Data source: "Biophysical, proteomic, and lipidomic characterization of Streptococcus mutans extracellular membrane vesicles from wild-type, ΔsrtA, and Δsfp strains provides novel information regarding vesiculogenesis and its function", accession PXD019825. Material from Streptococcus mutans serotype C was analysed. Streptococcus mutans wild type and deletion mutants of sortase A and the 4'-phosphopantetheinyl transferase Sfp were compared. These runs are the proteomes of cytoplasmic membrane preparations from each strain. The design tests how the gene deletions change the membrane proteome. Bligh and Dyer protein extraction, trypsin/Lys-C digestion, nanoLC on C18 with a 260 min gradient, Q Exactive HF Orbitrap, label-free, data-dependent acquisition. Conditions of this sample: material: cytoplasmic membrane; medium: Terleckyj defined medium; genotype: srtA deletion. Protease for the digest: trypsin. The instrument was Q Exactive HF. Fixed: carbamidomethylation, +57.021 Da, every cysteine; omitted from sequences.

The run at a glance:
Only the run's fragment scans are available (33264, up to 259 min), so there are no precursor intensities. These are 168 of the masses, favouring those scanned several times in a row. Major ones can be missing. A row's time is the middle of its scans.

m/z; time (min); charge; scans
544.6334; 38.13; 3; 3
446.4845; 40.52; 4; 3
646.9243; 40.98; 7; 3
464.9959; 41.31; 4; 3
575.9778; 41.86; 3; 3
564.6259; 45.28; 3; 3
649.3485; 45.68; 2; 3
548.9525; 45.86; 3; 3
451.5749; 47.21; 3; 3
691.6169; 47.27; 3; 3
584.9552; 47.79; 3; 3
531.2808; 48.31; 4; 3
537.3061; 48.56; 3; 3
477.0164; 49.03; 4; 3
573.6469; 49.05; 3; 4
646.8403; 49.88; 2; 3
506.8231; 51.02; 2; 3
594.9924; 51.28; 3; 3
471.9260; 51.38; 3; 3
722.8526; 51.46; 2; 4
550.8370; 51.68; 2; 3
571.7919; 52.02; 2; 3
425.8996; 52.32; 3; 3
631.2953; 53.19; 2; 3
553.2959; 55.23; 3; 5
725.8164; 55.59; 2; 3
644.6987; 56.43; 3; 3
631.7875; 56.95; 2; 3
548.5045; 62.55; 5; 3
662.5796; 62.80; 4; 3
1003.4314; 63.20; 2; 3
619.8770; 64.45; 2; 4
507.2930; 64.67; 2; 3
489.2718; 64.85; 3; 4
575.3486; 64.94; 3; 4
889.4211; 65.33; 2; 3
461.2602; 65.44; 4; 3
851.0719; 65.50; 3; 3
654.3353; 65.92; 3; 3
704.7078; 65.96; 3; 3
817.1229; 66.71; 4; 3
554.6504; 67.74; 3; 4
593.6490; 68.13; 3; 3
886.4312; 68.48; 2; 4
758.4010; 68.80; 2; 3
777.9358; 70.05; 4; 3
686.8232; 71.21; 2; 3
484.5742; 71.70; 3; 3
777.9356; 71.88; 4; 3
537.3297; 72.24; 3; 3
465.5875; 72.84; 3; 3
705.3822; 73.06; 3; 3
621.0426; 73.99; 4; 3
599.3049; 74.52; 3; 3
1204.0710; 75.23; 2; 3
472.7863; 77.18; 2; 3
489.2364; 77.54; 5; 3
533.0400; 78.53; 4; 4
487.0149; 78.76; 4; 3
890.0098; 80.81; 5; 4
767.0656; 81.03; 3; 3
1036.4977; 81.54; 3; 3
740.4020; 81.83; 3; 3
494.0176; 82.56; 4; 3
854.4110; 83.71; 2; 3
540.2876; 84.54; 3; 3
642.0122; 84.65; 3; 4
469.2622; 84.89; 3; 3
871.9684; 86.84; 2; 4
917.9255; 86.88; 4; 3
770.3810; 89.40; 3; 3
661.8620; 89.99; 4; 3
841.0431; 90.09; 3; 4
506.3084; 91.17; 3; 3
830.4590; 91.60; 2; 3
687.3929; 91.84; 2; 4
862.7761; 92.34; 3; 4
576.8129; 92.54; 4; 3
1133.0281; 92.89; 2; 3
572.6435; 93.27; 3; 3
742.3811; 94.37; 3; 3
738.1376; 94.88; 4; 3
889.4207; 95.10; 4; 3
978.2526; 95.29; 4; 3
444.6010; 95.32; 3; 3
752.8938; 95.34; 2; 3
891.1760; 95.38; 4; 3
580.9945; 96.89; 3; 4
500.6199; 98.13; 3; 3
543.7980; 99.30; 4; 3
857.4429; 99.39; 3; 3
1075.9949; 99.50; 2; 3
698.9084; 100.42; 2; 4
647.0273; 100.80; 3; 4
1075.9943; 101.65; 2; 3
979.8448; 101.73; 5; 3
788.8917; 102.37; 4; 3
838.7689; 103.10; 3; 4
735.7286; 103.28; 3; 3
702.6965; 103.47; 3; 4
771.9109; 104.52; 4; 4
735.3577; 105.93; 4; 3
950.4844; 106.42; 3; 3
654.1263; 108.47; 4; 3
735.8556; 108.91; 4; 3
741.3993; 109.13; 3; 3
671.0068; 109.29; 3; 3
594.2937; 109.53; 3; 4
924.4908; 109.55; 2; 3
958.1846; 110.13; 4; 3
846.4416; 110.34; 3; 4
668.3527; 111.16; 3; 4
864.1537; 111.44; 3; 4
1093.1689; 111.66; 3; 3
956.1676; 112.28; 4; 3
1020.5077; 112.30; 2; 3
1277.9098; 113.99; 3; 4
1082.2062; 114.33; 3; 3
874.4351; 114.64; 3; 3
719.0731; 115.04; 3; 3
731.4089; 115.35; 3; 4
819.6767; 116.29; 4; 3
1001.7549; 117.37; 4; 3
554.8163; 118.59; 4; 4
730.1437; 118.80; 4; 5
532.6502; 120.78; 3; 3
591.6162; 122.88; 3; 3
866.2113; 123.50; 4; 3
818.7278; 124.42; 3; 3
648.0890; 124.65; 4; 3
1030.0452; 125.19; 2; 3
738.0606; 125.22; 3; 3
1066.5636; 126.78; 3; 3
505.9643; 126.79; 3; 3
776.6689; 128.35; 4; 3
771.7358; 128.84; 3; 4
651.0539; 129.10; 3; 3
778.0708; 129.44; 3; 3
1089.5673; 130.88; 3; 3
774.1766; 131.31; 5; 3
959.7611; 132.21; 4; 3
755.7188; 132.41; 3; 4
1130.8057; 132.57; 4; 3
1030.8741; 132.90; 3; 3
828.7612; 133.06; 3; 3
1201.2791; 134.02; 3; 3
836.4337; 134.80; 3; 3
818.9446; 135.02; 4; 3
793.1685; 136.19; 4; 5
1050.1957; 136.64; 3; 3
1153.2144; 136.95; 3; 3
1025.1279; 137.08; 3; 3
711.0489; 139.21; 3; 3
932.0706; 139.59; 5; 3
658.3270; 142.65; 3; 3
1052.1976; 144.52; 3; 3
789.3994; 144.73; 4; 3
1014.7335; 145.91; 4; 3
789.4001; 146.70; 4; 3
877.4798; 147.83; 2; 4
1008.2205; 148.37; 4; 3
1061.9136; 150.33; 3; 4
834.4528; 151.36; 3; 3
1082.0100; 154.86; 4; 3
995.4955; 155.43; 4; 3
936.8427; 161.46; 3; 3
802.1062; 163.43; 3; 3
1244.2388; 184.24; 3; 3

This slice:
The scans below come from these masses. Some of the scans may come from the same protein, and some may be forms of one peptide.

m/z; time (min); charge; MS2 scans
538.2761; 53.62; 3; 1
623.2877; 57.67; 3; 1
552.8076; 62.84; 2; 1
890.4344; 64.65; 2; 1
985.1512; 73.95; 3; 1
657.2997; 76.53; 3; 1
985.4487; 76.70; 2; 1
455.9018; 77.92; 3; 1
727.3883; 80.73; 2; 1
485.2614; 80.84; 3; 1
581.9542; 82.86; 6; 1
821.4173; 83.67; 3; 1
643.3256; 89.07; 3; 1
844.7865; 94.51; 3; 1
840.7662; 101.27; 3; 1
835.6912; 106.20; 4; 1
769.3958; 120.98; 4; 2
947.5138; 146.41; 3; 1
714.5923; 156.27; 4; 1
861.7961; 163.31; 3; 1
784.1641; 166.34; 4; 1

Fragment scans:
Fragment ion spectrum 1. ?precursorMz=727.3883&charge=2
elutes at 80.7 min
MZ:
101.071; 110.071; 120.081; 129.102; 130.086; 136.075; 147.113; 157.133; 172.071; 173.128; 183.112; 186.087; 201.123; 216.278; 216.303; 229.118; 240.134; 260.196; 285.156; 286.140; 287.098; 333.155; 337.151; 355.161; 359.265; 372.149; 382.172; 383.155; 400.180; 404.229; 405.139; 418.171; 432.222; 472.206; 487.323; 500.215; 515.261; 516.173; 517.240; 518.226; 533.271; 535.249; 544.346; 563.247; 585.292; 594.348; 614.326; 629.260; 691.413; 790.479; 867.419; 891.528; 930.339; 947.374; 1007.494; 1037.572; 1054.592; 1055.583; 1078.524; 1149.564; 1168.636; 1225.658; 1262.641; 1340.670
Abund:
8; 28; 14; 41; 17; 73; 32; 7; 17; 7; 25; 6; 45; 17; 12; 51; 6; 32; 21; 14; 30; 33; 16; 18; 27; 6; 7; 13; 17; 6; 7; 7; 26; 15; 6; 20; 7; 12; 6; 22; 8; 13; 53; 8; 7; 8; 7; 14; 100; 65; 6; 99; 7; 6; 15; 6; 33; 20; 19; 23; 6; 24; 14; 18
Ion assignments:
ion	m/z
Imm-Q	101.071
Imm-F	120.081
y1-18	129.102
y1-17	130.086
Imm-Y	136.075
y1	147.113
internal-GN	172.071
internal-GQ	186.087
a2	201.123
b2	229.118
y2	260.196
internal-GQV	285.156
b3	286.140
internal-DGN	287.098
internal-FGQ	333.155
y3	359.265
b4-18	382.172
b4-17	383.155
b4	400.180
internal-VFGQ	432.222
y4	487.323
a5	535.249
y5	544.346
b5	563.247
y6	691.413
y7	790.479
y8	891.528
y9-17	1037.572
y9	1054.592
y10	1168.636
y11	1225.658
y12	1340.670
Best hit: LDGNYTVFGQVIK, probability 99%

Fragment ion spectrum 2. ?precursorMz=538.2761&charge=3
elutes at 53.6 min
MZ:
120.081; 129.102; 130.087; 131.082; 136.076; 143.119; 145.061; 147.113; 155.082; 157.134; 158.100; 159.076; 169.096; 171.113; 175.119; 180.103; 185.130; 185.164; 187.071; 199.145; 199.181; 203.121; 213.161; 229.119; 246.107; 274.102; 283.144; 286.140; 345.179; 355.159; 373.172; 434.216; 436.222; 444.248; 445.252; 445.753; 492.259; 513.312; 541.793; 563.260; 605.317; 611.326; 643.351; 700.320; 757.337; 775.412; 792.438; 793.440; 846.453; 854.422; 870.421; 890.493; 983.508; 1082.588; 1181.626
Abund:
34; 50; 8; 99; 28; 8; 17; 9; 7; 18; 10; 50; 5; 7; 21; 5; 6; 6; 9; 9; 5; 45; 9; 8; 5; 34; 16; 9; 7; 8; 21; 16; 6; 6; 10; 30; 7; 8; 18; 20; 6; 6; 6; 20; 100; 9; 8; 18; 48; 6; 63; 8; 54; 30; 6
Ion assignments:
ion	m/z
a2	131.082
internal-IG-28	143.119
internal-SG	145.061
b2	159.076
internal-IG	171.113
y1	175.119
internal-VL-28	185.164
internal-GE	187.071
internal-VV	199.145
internal-VL	213.161
internal-EV	229.119
b3	246.107
internal-SGE	274.102
internal-GEV	286.140
internal-SGEV	373.172
y4	434.216
y9(2+)	492.259
y10(2+)	541.793
y5	563.260
y6	700.320
y7	757.337
y8	870.421
y9	983.508
y10	1082.588
y11	1181.626
Best hit: SASGEVVLIGHEMGAR, probability 99%

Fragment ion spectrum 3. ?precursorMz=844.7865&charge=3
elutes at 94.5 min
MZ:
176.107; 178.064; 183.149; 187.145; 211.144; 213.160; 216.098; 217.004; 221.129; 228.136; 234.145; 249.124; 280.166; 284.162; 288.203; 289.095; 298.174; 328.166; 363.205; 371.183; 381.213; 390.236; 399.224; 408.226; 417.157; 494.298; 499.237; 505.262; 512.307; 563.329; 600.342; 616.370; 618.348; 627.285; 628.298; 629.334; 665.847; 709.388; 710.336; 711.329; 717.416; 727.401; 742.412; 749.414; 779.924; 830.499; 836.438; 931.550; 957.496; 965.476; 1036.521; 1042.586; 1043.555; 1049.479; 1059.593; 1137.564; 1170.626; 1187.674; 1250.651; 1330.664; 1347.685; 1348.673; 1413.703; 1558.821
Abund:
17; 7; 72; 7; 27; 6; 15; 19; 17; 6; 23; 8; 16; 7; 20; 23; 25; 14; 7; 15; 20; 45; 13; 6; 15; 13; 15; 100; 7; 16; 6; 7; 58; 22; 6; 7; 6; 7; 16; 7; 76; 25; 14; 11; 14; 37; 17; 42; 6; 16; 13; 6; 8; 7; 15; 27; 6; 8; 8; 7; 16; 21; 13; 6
Ion assignments: no ion series assigned
Best hit: unassigned

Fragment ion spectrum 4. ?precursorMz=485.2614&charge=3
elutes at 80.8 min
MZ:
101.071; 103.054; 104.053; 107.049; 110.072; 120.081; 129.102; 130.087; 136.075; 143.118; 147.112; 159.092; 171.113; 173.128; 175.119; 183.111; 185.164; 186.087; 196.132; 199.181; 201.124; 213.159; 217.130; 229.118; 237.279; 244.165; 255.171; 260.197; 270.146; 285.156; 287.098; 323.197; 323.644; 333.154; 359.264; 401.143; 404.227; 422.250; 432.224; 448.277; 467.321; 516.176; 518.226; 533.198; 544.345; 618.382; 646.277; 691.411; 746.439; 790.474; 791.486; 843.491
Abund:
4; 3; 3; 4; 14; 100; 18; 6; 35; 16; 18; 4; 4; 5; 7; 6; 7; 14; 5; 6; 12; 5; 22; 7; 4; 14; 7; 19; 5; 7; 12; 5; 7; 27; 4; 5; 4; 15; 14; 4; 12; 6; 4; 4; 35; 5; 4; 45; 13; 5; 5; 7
Same neutral mass as scan 1, in a different charge state and at about the same time. Recurring here: that scan's b2, y1, y2, y3, y5, y6 and y7.
Ion assignments:
ion	m/z
Imm-Q	101.071
Imm-F	120.081
y1-18	129.102
y1-17	130.087
Imm-Y	136.075
y1	147.112
internal-VI-28	185.164
internal-GQ	186.087
a2	201.124
internal-VI	213.159
b2	229.118
y4(2+)	244.165
y2	260.197
internal-GQV	285.156
internal-DGN	287.098
internal-FGQ	333.154
y3	359.264
internal-VFGQ	432.224
y5	544.345
b6-18	646.277
y6	691.411
y7	790.474
Best hit: LDGNYTVFGQVIK, probability 99%

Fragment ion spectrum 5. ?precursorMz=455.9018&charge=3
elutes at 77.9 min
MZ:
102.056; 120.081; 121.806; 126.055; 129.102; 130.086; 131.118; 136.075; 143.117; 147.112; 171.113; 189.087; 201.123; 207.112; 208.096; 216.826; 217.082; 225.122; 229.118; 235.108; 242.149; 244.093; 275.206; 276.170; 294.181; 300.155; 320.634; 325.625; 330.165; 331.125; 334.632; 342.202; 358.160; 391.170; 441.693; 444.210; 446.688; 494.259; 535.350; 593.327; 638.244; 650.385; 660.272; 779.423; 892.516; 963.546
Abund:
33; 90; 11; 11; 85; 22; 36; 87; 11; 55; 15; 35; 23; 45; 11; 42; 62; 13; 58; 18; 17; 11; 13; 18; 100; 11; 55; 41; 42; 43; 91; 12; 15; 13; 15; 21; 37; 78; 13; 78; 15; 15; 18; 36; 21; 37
Ion assignments:
ion	m/z
Imm-E	102.056
Imm-F	120.081
y1-18	129.102
y1-17	130.086
y1	147.112
a2	189.087
b2	217.082
y2-18	276.170
y2	294.181
internal-VAE	300.155
b3	330.165
internal-SQD	331.125
internal-ISQD	444.210
y4	494.259
y5	593.327
Best hit: SEISQDLVAEFK, probability 99%
Probably mixed in: LQYALEDLFKK [z=3] - b2 242.149, y2 275.206, y5 650.385, y6 779.423, y7 892.516, y8 963.546

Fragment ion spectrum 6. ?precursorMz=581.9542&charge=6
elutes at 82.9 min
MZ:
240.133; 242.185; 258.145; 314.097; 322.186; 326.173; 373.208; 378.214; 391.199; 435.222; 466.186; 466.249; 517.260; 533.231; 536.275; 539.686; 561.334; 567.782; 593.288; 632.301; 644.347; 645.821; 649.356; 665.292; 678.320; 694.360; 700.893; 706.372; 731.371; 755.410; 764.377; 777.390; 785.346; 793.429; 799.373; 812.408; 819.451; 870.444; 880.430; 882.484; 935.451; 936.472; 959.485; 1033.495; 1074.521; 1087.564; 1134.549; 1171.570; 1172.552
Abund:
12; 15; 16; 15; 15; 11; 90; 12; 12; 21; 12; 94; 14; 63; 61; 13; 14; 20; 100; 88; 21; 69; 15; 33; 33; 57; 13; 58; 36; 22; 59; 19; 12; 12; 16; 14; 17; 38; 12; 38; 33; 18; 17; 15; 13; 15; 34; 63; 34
Ion assignments: no ion series assigned
Best hit: no reliable match

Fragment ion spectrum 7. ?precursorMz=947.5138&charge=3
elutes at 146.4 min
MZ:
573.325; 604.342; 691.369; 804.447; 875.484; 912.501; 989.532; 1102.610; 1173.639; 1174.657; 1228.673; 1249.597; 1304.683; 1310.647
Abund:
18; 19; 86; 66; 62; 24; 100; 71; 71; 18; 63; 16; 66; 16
Ion assignments:
ion	m/z
y5	604.342
y6	691.369
y7	804.447
y8	875.484
y9	989.532
y10	1102.610
y11	1173.639
y12	1304.683
b12	1310.647
Best hit: EKLPQADNETIAILMAINALSTQLSR, probability 90%

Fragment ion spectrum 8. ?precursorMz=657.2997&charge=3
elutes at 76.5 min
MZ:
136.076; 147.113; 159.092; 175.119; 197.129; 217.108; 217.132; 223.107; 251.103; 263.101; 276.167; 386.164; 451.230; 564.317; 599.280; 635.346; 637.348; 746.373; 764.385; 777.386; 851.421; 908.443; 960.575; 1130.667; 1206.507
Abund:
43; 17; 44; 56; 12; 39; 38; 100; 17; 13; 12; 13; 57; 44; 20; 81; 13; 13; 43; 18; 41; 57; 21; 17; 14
Ion assignments:
ion	m/z
y1	175.119
internal-FD	263.101
b4	386.164
y3	451.230
y4	564.317
b6	599.280
y5	635.346
y6-18	746.373
y6	764.385
y7	851.421
y8	908.443
b12	1206.507
Best hit: NPSSNVFDNSGSEALFER, probability 99%

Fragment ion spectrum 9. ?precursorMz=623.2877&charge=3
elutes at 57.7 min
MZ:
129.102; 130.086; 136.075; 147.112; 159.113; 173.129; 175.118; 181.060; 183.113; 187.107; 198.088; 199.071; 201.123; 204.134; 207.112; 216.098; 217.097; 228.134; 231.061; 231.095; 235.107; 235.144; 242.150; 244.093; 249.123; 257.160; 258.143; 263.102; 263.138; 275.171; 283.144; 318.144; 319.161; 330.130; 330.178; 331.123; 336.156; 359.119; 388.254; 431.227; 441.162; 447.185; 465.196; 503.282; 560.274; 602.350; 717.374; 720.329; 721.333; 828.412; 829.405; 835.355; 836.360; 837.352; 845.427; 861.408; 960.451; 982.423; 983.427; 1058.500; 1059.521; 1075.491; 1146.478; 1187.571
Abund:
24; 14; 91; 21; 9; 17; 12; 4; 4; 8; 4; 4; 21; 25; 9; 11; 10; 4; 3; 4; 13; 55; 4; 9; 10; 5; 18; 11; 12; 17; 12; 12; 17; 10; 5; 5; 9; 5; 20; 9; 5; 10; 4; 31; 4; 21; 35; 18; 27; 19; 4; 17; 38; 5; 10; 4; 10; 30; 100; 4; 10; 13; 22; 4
Ion assignments:
ion	m/z
y1-18	129.102
y1-17	130.086
y1	147.112
a2	173.129
b2-18	183.113
b2	201.123
y2-18	257.160
y2-17	258.143
y2	275.171
internal-SFT-18	318.144
internal-DVD	330.130
b3-18	330.178
internal-SQD	331.123
internal-SFT	336.156
internal-QDD	359.119
y3	388.254
b4-18	431.227
internal-SFTE	465.196
y4	503.282
b5-18	560.274
y5	602.350
y6	717.374
y7-17	828.412
y7	845.427
y8	960.451
y9	1075.491
Best hit: ISFTESQDDQDVDLQK, probability 99%

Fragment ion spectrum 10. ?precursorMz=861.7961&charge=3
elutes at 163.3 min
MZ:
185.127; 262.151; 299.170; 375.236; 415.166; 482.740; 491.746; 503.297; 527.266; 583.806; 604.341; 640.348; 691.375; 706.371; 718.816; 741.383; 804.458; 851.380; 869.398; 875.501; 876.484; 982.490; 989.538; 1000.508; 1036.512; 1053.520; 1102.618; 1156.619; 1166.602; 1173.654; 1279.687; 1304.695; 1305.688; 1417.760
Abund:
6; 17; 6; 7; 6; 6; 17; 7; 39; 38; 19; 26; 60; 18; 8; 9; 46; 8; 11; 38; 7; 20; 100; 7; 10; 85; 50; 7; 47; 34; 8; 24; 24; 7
Relative to scan 7, this peptide measures about 257.15 Da lighter. Recurring here: scan 7's y5, y6, y7, y8, y9, y10, y11 and y12.
Ion assignments:
ion	m/z
internal-IA	185.127
y2	262.151
internal-AIN	299.170
y3	375.236
y4	503.297
y5	604.341
y6	691.375
y7	804.458
b8-18	851.380
b8	869.398
y8	875.501
b9	982.490
y9	989.538
b10-17	1036.512
b10	1053.520
y10	1102.618
y11-17	1156.619
b11	1166.602
y11	1173.654
b12	1279.687
y12	1304.695
y12 13C	1305.688
y13	1417.760
Best hit: LPQADNETIAILMAINALSTQLSR, probability 98%

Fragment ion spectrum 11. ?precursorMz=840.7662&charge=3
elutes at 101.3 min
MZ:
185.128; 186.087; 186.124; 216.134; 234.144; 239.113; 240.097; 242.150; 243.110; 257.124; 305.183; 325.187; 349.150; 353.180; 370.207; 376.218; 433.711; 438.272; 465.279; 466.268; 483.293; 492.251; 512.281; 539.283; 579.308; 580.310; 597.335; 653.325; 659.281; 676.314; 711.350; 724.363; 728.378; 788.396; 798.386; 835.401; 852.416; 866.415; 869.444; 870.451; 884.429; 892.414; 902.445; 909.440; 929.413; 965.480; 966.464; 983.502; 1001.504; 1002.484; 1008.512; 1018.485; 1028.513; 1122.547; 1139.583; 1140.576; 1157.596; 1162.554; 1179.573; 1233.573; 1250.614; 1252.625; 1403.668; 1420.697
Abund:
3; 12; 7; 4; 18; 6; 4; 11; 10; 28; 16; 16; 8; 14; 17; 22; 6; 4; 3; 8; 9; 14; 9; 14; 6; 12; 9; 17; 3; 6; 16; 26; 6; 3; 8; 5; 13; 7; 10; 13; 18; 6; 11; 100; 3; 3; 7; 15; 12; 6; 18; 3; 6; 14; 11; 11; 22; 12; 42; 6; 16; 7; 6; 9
Ion assignments:
ion	m/z
internal-AI	185.128
b2	186.087
y2-18	216.134
y2	234.144
b3-18	239.113
b3-17	240.097
internal-GAI	242.150
internal-AGN	243.110
b3	257.124
y3	305.183
internal-ANY	349.150
b4-17	353.180
b4	370.207
y4	376.218
b5-18	465.279
b5-17	466.268
b5	483.293
y5	539.283
b6-17	580.310
b6	597.335
y6	653.325
b7-17	711.350
y7	724.363
b7	728.378
b8-17	798.386
y8-17	835.401
y8	852.416
b9-18	884.429
y9-17	892.414
b9	902.445
y9	909.440
b10-18	983.502
b10	1001.504
y10	1008.512
y11	1122.547
b12-18	1139.583
b12-17	1140.576
b12	1157.596
y12-17	1162.554
y12	1179.573
y13-17	1233.573
y13	1250.614
Best hit: QGAIINMSSVVGLAGNVGQANYAASK, probability 99%

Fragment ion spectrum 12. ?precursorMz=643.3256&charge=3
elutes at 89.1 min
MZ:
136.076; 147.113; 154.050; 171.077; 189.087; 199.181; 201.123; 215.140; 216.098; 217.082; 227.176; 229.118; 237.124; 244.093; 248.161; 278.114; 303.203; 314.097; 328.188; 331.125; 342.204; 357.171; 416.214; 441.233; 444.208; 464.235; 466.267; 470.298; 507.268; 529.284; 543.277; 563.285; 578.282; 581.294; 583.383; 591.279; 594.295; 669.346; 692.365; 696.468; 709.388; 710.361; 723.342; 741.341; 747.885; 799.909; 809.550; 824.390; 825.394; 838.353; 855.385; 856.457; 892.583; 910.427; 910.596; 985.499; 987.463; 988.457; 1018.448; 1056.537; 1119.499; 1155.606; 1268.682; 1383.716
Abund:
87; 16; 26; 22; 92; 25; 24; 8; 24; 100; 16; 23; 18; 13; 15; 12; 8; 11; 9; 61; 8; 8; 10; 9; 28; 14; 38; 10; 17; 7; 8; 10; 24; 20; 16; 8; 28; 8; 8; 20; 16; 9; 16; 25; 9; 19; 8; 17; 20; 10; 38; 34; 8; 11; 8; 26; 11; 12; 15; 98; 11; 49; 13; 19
Against scan 5, this peptide measures about 562.27 Da heavier. Shared peaks include scan 5's b2 and y1. Shifted by that mass: scan 5's y2 to 856.457 (y7 here), y4 to 1056.537 (y9 here), y5 to 1155.606 (y10 here).
Ion assignments:
ion	m/z
Imm-Y	136.076
y1	147.113
a2	189.087
internal-IS	201.123
internal-SQ	216.098
b2	217.082
internal-DL	229.118
internal-QD	244.093
y3	303.203
internal-DLV	328.188
internal-SQD	331.125
internal-ISQD	444.208
y4	466.267
y5-18	563.285
y5	581.294
y12(2+)	692.365
y6	709.388
b13-17(2+)	723.342
y13-17(2+)	747.885
y14(2+)	799.909
y7	856.457
y8	985.499
y9	1056.537
y10	1155.606
y11	1268.682
y12	1383.716
Best hit: SEISQDLVAEFKDYGVK, probability 99%

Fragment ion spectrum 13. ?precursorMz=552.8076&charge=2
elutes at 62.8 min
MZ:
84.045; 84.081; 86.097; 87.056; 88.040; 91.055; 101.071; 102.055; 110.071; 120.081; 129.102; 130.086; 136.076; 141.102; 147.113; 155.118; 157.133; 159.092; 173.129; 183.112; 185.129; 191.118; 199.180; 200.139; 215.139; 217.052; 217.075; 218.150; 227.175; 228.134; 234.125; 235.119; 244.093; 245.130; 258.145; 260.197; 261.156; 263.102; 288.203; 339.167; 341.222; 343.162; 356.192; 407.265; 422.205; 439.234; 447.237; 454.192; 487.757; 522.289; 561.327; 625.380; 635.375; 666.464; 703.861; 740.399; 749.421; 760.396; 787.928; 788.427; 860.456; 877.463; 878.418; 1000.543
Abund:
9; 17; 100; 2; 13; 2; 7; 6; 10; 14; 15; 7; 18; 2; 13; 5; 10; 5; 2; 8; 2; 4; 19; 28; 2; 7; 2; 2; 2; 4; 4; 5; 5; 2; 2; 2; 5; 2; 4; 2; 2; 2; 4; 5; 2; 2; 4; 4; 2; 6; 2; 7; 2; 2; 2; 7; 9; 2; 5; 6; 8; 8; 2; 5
Ion assignments:
ion	m/z
Imm-Q-17	84.045
Imm-K-17	84.081
Imm-L/I	86.097
a1	87.056
Imm-D	88.040
Imm-Q	101.071
Imm-F	120.081
y1-18	129.102
y1-17	130.086
y1	147.113
a2	200.139
b2	228.134
y2	260.197
internal-DF	263.102
b3-17	339.167
internal-NID	343.162
b3	356.192
y3	407.265
y4	522.289
y5	635.375
y6	749.421
y7-17	860.456
y7	877.463
Best hit: NLQNIDFIK, probability 99%

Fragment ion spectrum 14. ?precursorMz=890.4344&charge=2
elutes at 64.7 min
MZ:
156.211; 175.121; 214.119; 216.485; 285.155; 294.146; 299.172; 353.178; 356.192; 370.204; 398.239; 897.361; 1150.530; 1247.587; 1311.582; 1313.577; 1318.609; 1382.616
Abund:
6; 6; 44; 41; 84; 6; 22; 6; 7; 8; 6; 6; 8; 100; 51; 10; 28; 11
Ion assignments:
ion	m/z
y1	175.121
b2	214.119
b3	285.155
internal-NAI	299.172
b4	398.239
y7	897.361
y10-64	1150.530
y11-64	1247.587
y11	1311.582
y12	1382.616
Best hit: VNAIAPGFIE[+14.0157]SDM[+15.9949]TER, probability 15%; or VNAIAPGFIESDM[+15.9949]TE[+14.0157]R, probability 15%; or VNAIAPGFIESD[+14.0157]M[+15.9949]TER, probability 10%; or anything else, probability 60%

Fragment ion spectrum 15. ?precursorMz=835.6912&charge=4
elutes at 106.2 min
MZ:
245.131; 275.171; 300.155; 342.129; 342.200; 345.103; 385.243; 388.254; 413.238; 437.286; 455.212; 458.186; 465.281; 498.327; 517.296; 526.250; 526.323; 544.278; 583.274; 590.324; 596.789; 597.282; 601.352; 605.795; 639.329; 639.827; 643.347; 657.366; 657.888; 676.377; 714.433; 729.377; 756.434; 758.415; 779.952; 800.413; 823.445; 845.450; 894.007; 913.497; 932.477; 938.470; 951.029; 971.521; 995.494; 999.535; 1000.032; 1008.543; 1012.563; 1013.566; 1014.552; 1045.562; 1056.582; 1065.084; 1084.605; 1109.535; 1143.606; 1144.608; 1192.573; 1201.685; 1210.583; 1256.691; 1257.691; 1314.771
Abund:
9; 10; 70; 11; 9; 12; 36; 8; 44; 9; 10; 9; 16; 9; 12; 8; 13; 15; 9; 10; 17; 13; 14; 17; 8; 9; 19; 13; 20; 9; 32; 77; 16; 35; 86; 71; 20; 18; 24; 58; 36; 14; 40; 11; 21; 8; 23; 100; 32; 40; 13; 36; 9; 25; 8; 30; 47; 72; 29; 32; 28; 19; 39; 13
Ion assignments: no ion series assigned
Best hit: unknown

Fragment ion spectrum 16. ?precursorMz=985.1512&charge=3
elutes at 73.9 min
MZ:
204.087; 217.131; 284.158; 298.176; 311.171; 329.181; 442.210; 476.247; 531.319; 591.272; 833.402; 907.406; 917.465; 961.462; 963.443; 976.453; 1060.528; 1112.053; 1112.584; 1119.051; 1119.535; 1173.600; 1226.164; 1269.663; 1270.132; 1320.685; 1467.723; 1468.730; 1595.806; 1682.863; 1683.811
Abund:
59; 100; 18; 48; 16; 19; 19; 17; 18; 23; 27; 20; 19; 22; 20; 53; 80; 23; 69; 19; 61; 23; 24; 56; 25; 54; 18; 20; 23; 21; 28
Ion assignments:
ion	m/z
b4-18	311.171
b4	329.181
b5-18	442.210
y4	476.247
y5	591.272
y7	833.402
y8	961.462
y9	1060.528
y20(2+)	1119.051
y10	1173.600
y11	1320.685
y13	1595.806
y14	1682.863
Best hit: GALSMANAGPNTNASQFFIVQNKDNQSK picked at isotope +1, probability 75%; or GALSMANAGPN[+0.9840]TNASQFFIVQNKDNQSK, probability 5%; or anything else, probability 20%

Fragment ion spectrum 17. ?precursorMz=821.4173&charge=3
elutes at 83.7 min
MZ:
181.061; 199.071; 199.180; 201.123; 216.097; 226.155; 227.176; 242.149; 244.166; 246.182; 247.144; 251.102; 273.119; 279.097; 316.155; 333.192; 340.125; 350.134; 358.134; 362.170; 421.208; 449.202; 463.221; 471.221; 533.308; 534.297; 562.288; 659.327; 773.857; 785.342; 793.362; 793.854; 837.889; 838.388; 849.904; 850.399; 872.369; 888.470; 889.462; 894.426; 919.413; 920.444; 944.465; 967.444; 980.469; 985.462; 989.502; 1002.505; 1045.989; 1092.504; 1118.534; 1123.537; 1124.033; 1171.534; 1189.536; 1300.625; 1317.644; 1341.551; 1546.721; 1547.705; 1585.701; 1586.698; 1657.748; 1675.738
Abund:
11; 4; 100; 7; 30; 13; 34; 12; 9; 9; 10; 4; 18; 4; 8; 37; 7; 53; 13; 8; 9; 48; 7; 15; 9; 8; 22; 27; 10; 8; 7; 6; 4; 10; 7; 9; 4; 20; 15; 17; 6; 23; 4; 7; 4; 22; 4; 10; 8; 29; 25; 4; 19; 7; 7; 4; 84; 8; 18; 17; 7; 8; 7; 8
Ion assignments:
ion	m/z
a2	199.180
internal-IS	201.123
internal-PK	226.155
b2	227.176
internal-IQ	242.149
internal-FV	247.144
y2	333.192
internal-SDF	350.134
internal-QGGD	358.134
internal-DFV	362.170
internal-SDFV	449.202
internal-ISDF	463.221
y4	533.308
y13(2+)	659.327
y16(2+)	773.857
y17(2+)	837.889
y18(2+)	894.426
y9	920.444
y11	1092.504
y22(2+)	1118.534
y13-17	1300.625
y13	1317.644
y16	1546.721
y17-17	1657.748
Best hit: IISDFVIQGGDPKGDGSGGESIWK, probability 90%

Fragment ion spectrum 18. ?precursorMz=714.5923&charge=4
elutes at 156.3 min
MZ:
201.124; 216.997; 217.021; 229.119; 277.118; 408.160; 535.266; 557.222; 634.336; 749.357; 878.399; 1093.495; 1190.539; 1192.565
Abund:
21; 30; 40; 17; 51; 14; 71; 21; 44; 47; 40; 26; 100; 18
Ion assignments:
ion	m/z
b2	201.124
internal-LD	229.119
internal-FE	277.118
internal-MFE	408.160
y4	535.266
internal-PSQED	557.222
y5	634.336
y6	749.357
y7	878.399
y9	1093.495
y10	1190.539
Best hit: SIIEETMLDLMFEIPSQEDVTCVR, probability 90%

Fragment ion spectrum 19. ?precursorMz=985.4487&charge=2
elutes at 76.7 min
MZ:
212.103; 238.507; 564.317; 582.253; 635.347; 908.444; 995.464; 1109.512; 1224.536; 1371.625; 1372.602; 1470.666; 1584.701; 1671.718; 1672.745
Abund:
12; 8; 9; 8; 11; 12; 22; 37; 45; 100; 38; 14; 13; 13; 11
Same neutral mass as scan 8, in a different charge state and at about the same time. The peaks in common include that scan's y4, y5 and y8.
Ion assignments:
ion	m/z
b2	212.103
y4	564.317
b6-17	582.253
y5	635.347
y8	908.444
y9	995.464
y10	1109.512
y11	1224.536
y12	1371.625
y13	1470.666
y14	1584.701
y15	1671.718
Best hit: NPSSNVFDNSGSEALFER, probability 99%

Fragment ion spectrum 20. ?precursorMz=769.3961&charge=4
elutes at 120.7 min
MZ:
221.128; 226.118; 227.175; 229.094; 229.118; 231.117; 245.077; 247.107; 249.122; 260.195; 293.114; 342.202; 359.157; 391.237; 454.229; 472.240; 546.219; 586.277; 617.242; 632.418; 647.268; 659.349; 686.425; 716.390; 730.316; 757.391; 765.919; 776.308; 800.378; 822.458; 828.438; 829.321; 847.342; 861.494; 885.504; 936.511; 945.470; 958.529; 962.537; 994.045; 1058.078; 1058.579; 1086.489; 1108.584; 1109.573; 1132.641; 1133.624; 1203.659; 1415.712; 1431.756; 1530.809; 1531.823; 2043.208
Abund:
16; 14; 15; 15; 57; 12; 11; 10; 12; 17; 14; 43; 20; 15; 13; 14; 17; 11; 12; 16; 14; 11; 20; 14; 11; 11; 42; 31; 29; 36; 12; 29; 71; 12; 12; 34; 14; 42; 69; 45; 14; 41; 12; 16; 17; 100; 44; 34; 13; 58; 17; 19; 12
Ion assignments:
ion	m/z
internal-IL	227.175
internal-NN	229.094
internal-DI	229.118
b2	231.117
internal-DE	245.077
y2	260.195
internal-DIL	342.202
internal-GSVD	359.157
y3	391.237
b5	546.219
y5	632.418
b6	647.268
y13(2+)	716.390
y14-17(2+)	757.391
y14(2+)	765.919
b7	776.308
y15(2+)	822.458
b8	847.342
y7	861.494
y17(2+)	936.511
y8	962.537
y20(2+)	1058.078
y9-17	1058.579
b11-18	1086.489
y10	1132.641
y11	1203.659
y13	1431.756
y14	1530.809
y14 13C	1531.823
Best hit: MVDEATEALGSVDILVNNAGITNDKLMLK, probability 99%

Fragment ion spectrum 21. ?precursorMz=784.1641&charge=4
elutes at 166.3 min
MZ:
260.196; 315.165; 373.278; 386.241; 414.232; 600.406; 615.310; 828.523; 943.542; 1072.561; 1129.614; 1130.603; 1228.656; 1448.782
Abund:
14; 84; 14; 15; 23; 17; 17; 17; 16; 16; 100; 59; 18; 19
Ion assignments:
ion	m/z
y2	260.196
b3	315.165
y3	373.278
a4	386.241
b4	414.232
y5	600.406
internal-PFAIAD	615.310
y7	828.523
y8	943.542
y10	1129.614
y11	1228.656
y13	1448.782
Best hit: SLNVPFAIADATALTEAGYVGEDVENILLK, probability 90%

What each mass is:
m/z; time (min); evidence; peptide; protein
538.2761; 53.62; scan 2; SASGEVVLIGHEMGAR; Alpha/beta superfamily hydrolase (Q8DTK0)
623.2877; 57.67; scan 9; ISFTESQDDQDVDLQK; clpX
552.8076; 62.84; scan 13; NLQNIDFIK; Alpha/beta superfamily hydrolase (Q8DTK0)
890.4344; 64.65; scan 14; VNAIAPGFIE[+14.0157]SDM[+15.9949]TER (only a guess); fabG, if the peptide is right
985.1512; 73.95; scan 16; GALSMANAGPNTNASQFFIVQNKDNQSK picked at isotope +1 (uncertain); Peptidyl-prolyl cis-trans isomerase (Q8DSX6), if the peptide is right
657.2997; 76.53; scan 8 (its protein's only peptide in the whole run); NPSSNVFDNSGSEALFER; secG (rests on one peptide)
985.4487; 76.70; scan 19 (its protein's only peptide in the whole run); NPSSNVFDNSGSEALFER; secG (rests on one peptide)
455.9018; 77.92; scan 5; SEISQDLVAEFK; fabG
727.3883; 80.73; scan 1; LDGNYTVFGQVIK; Peptidyl-prolyl cis-trans isomerase (Q8DSX6)
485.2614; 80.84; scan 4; LDGNYTVFGQVIK; Peptidyl-prolyl cis-trans isomerase (Q8DSX6)
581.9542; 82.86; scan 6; not assigned; -
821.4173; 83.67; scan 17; IISDFVIQGGDPKGDGSGGESIWK; Peptidyl-prolyl cis-trans isomerase (Q8DSX6)
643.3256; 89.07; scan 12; SEISQDLVAEFKDYGVK; fabG
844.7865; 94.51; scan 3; not assigned; -
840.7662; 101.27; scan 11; QGAIINMSSVVGLAGNVGQANYAASK; fabG
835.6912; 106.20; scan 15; not assigned; -
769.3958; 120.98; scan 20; MVDEATEALGSVDILVNNAGITNDKLMLK; fabG
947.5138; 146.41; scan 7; EKLPQADNETIAILMAINALSTQLSR; Cell division protein ZapA (A0AAX1K245)
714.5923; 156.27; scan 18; SIIEETMLDLMFEIPSQEDVTCVR; clpX
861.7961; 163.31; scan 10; LPQADNETIAILMAINALSTQLSR; Cell division protein ZapA (A0AAX1K245)
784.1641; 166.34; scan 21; SLNVPFAIADATALTEAGYVGEDVENILLK; clpX

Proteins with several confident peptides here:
- Scans 1, 4 and 17: 2 peptides of Peptidyl-prolyl cis-trans isomerase (SMU_1631, Q8DSX6). These scans cover residues 108-131 and 206-218 of its 258 residues. Scan 16 may belong here too.
- Scans 2 and 13: 2 peptides of Alpha/beta superfamily hydrolase (SMU_1337c, Q8DTK0). These scans cover residues 67-82 and 133-141 of its 249 residues.
- Scans 5, 11, 12 and 20: 4 peptides of 3-oxoacyl-[acyl-carrier-protein] reductase (fabG, A0AAX1K2C8). These scans cover residues 38-54, 71-99 and 132-157 of its 244 residues. Scan 14 may belong here too.
- Scans 7 and 10: 2 peptides of Cell division protein ZapA (IGS65_009120, A0AAX1K245). These scans cover residues 43-68 of its 101 residues.
- Scans 9, 18 and 21: 3 peptides of ATP-dependent Clp protease ATP-binding subunit ClpX (clpX, Q8DUI0). These scans cover residues 96-111, 134-163 and 369-392 of its 410 residues.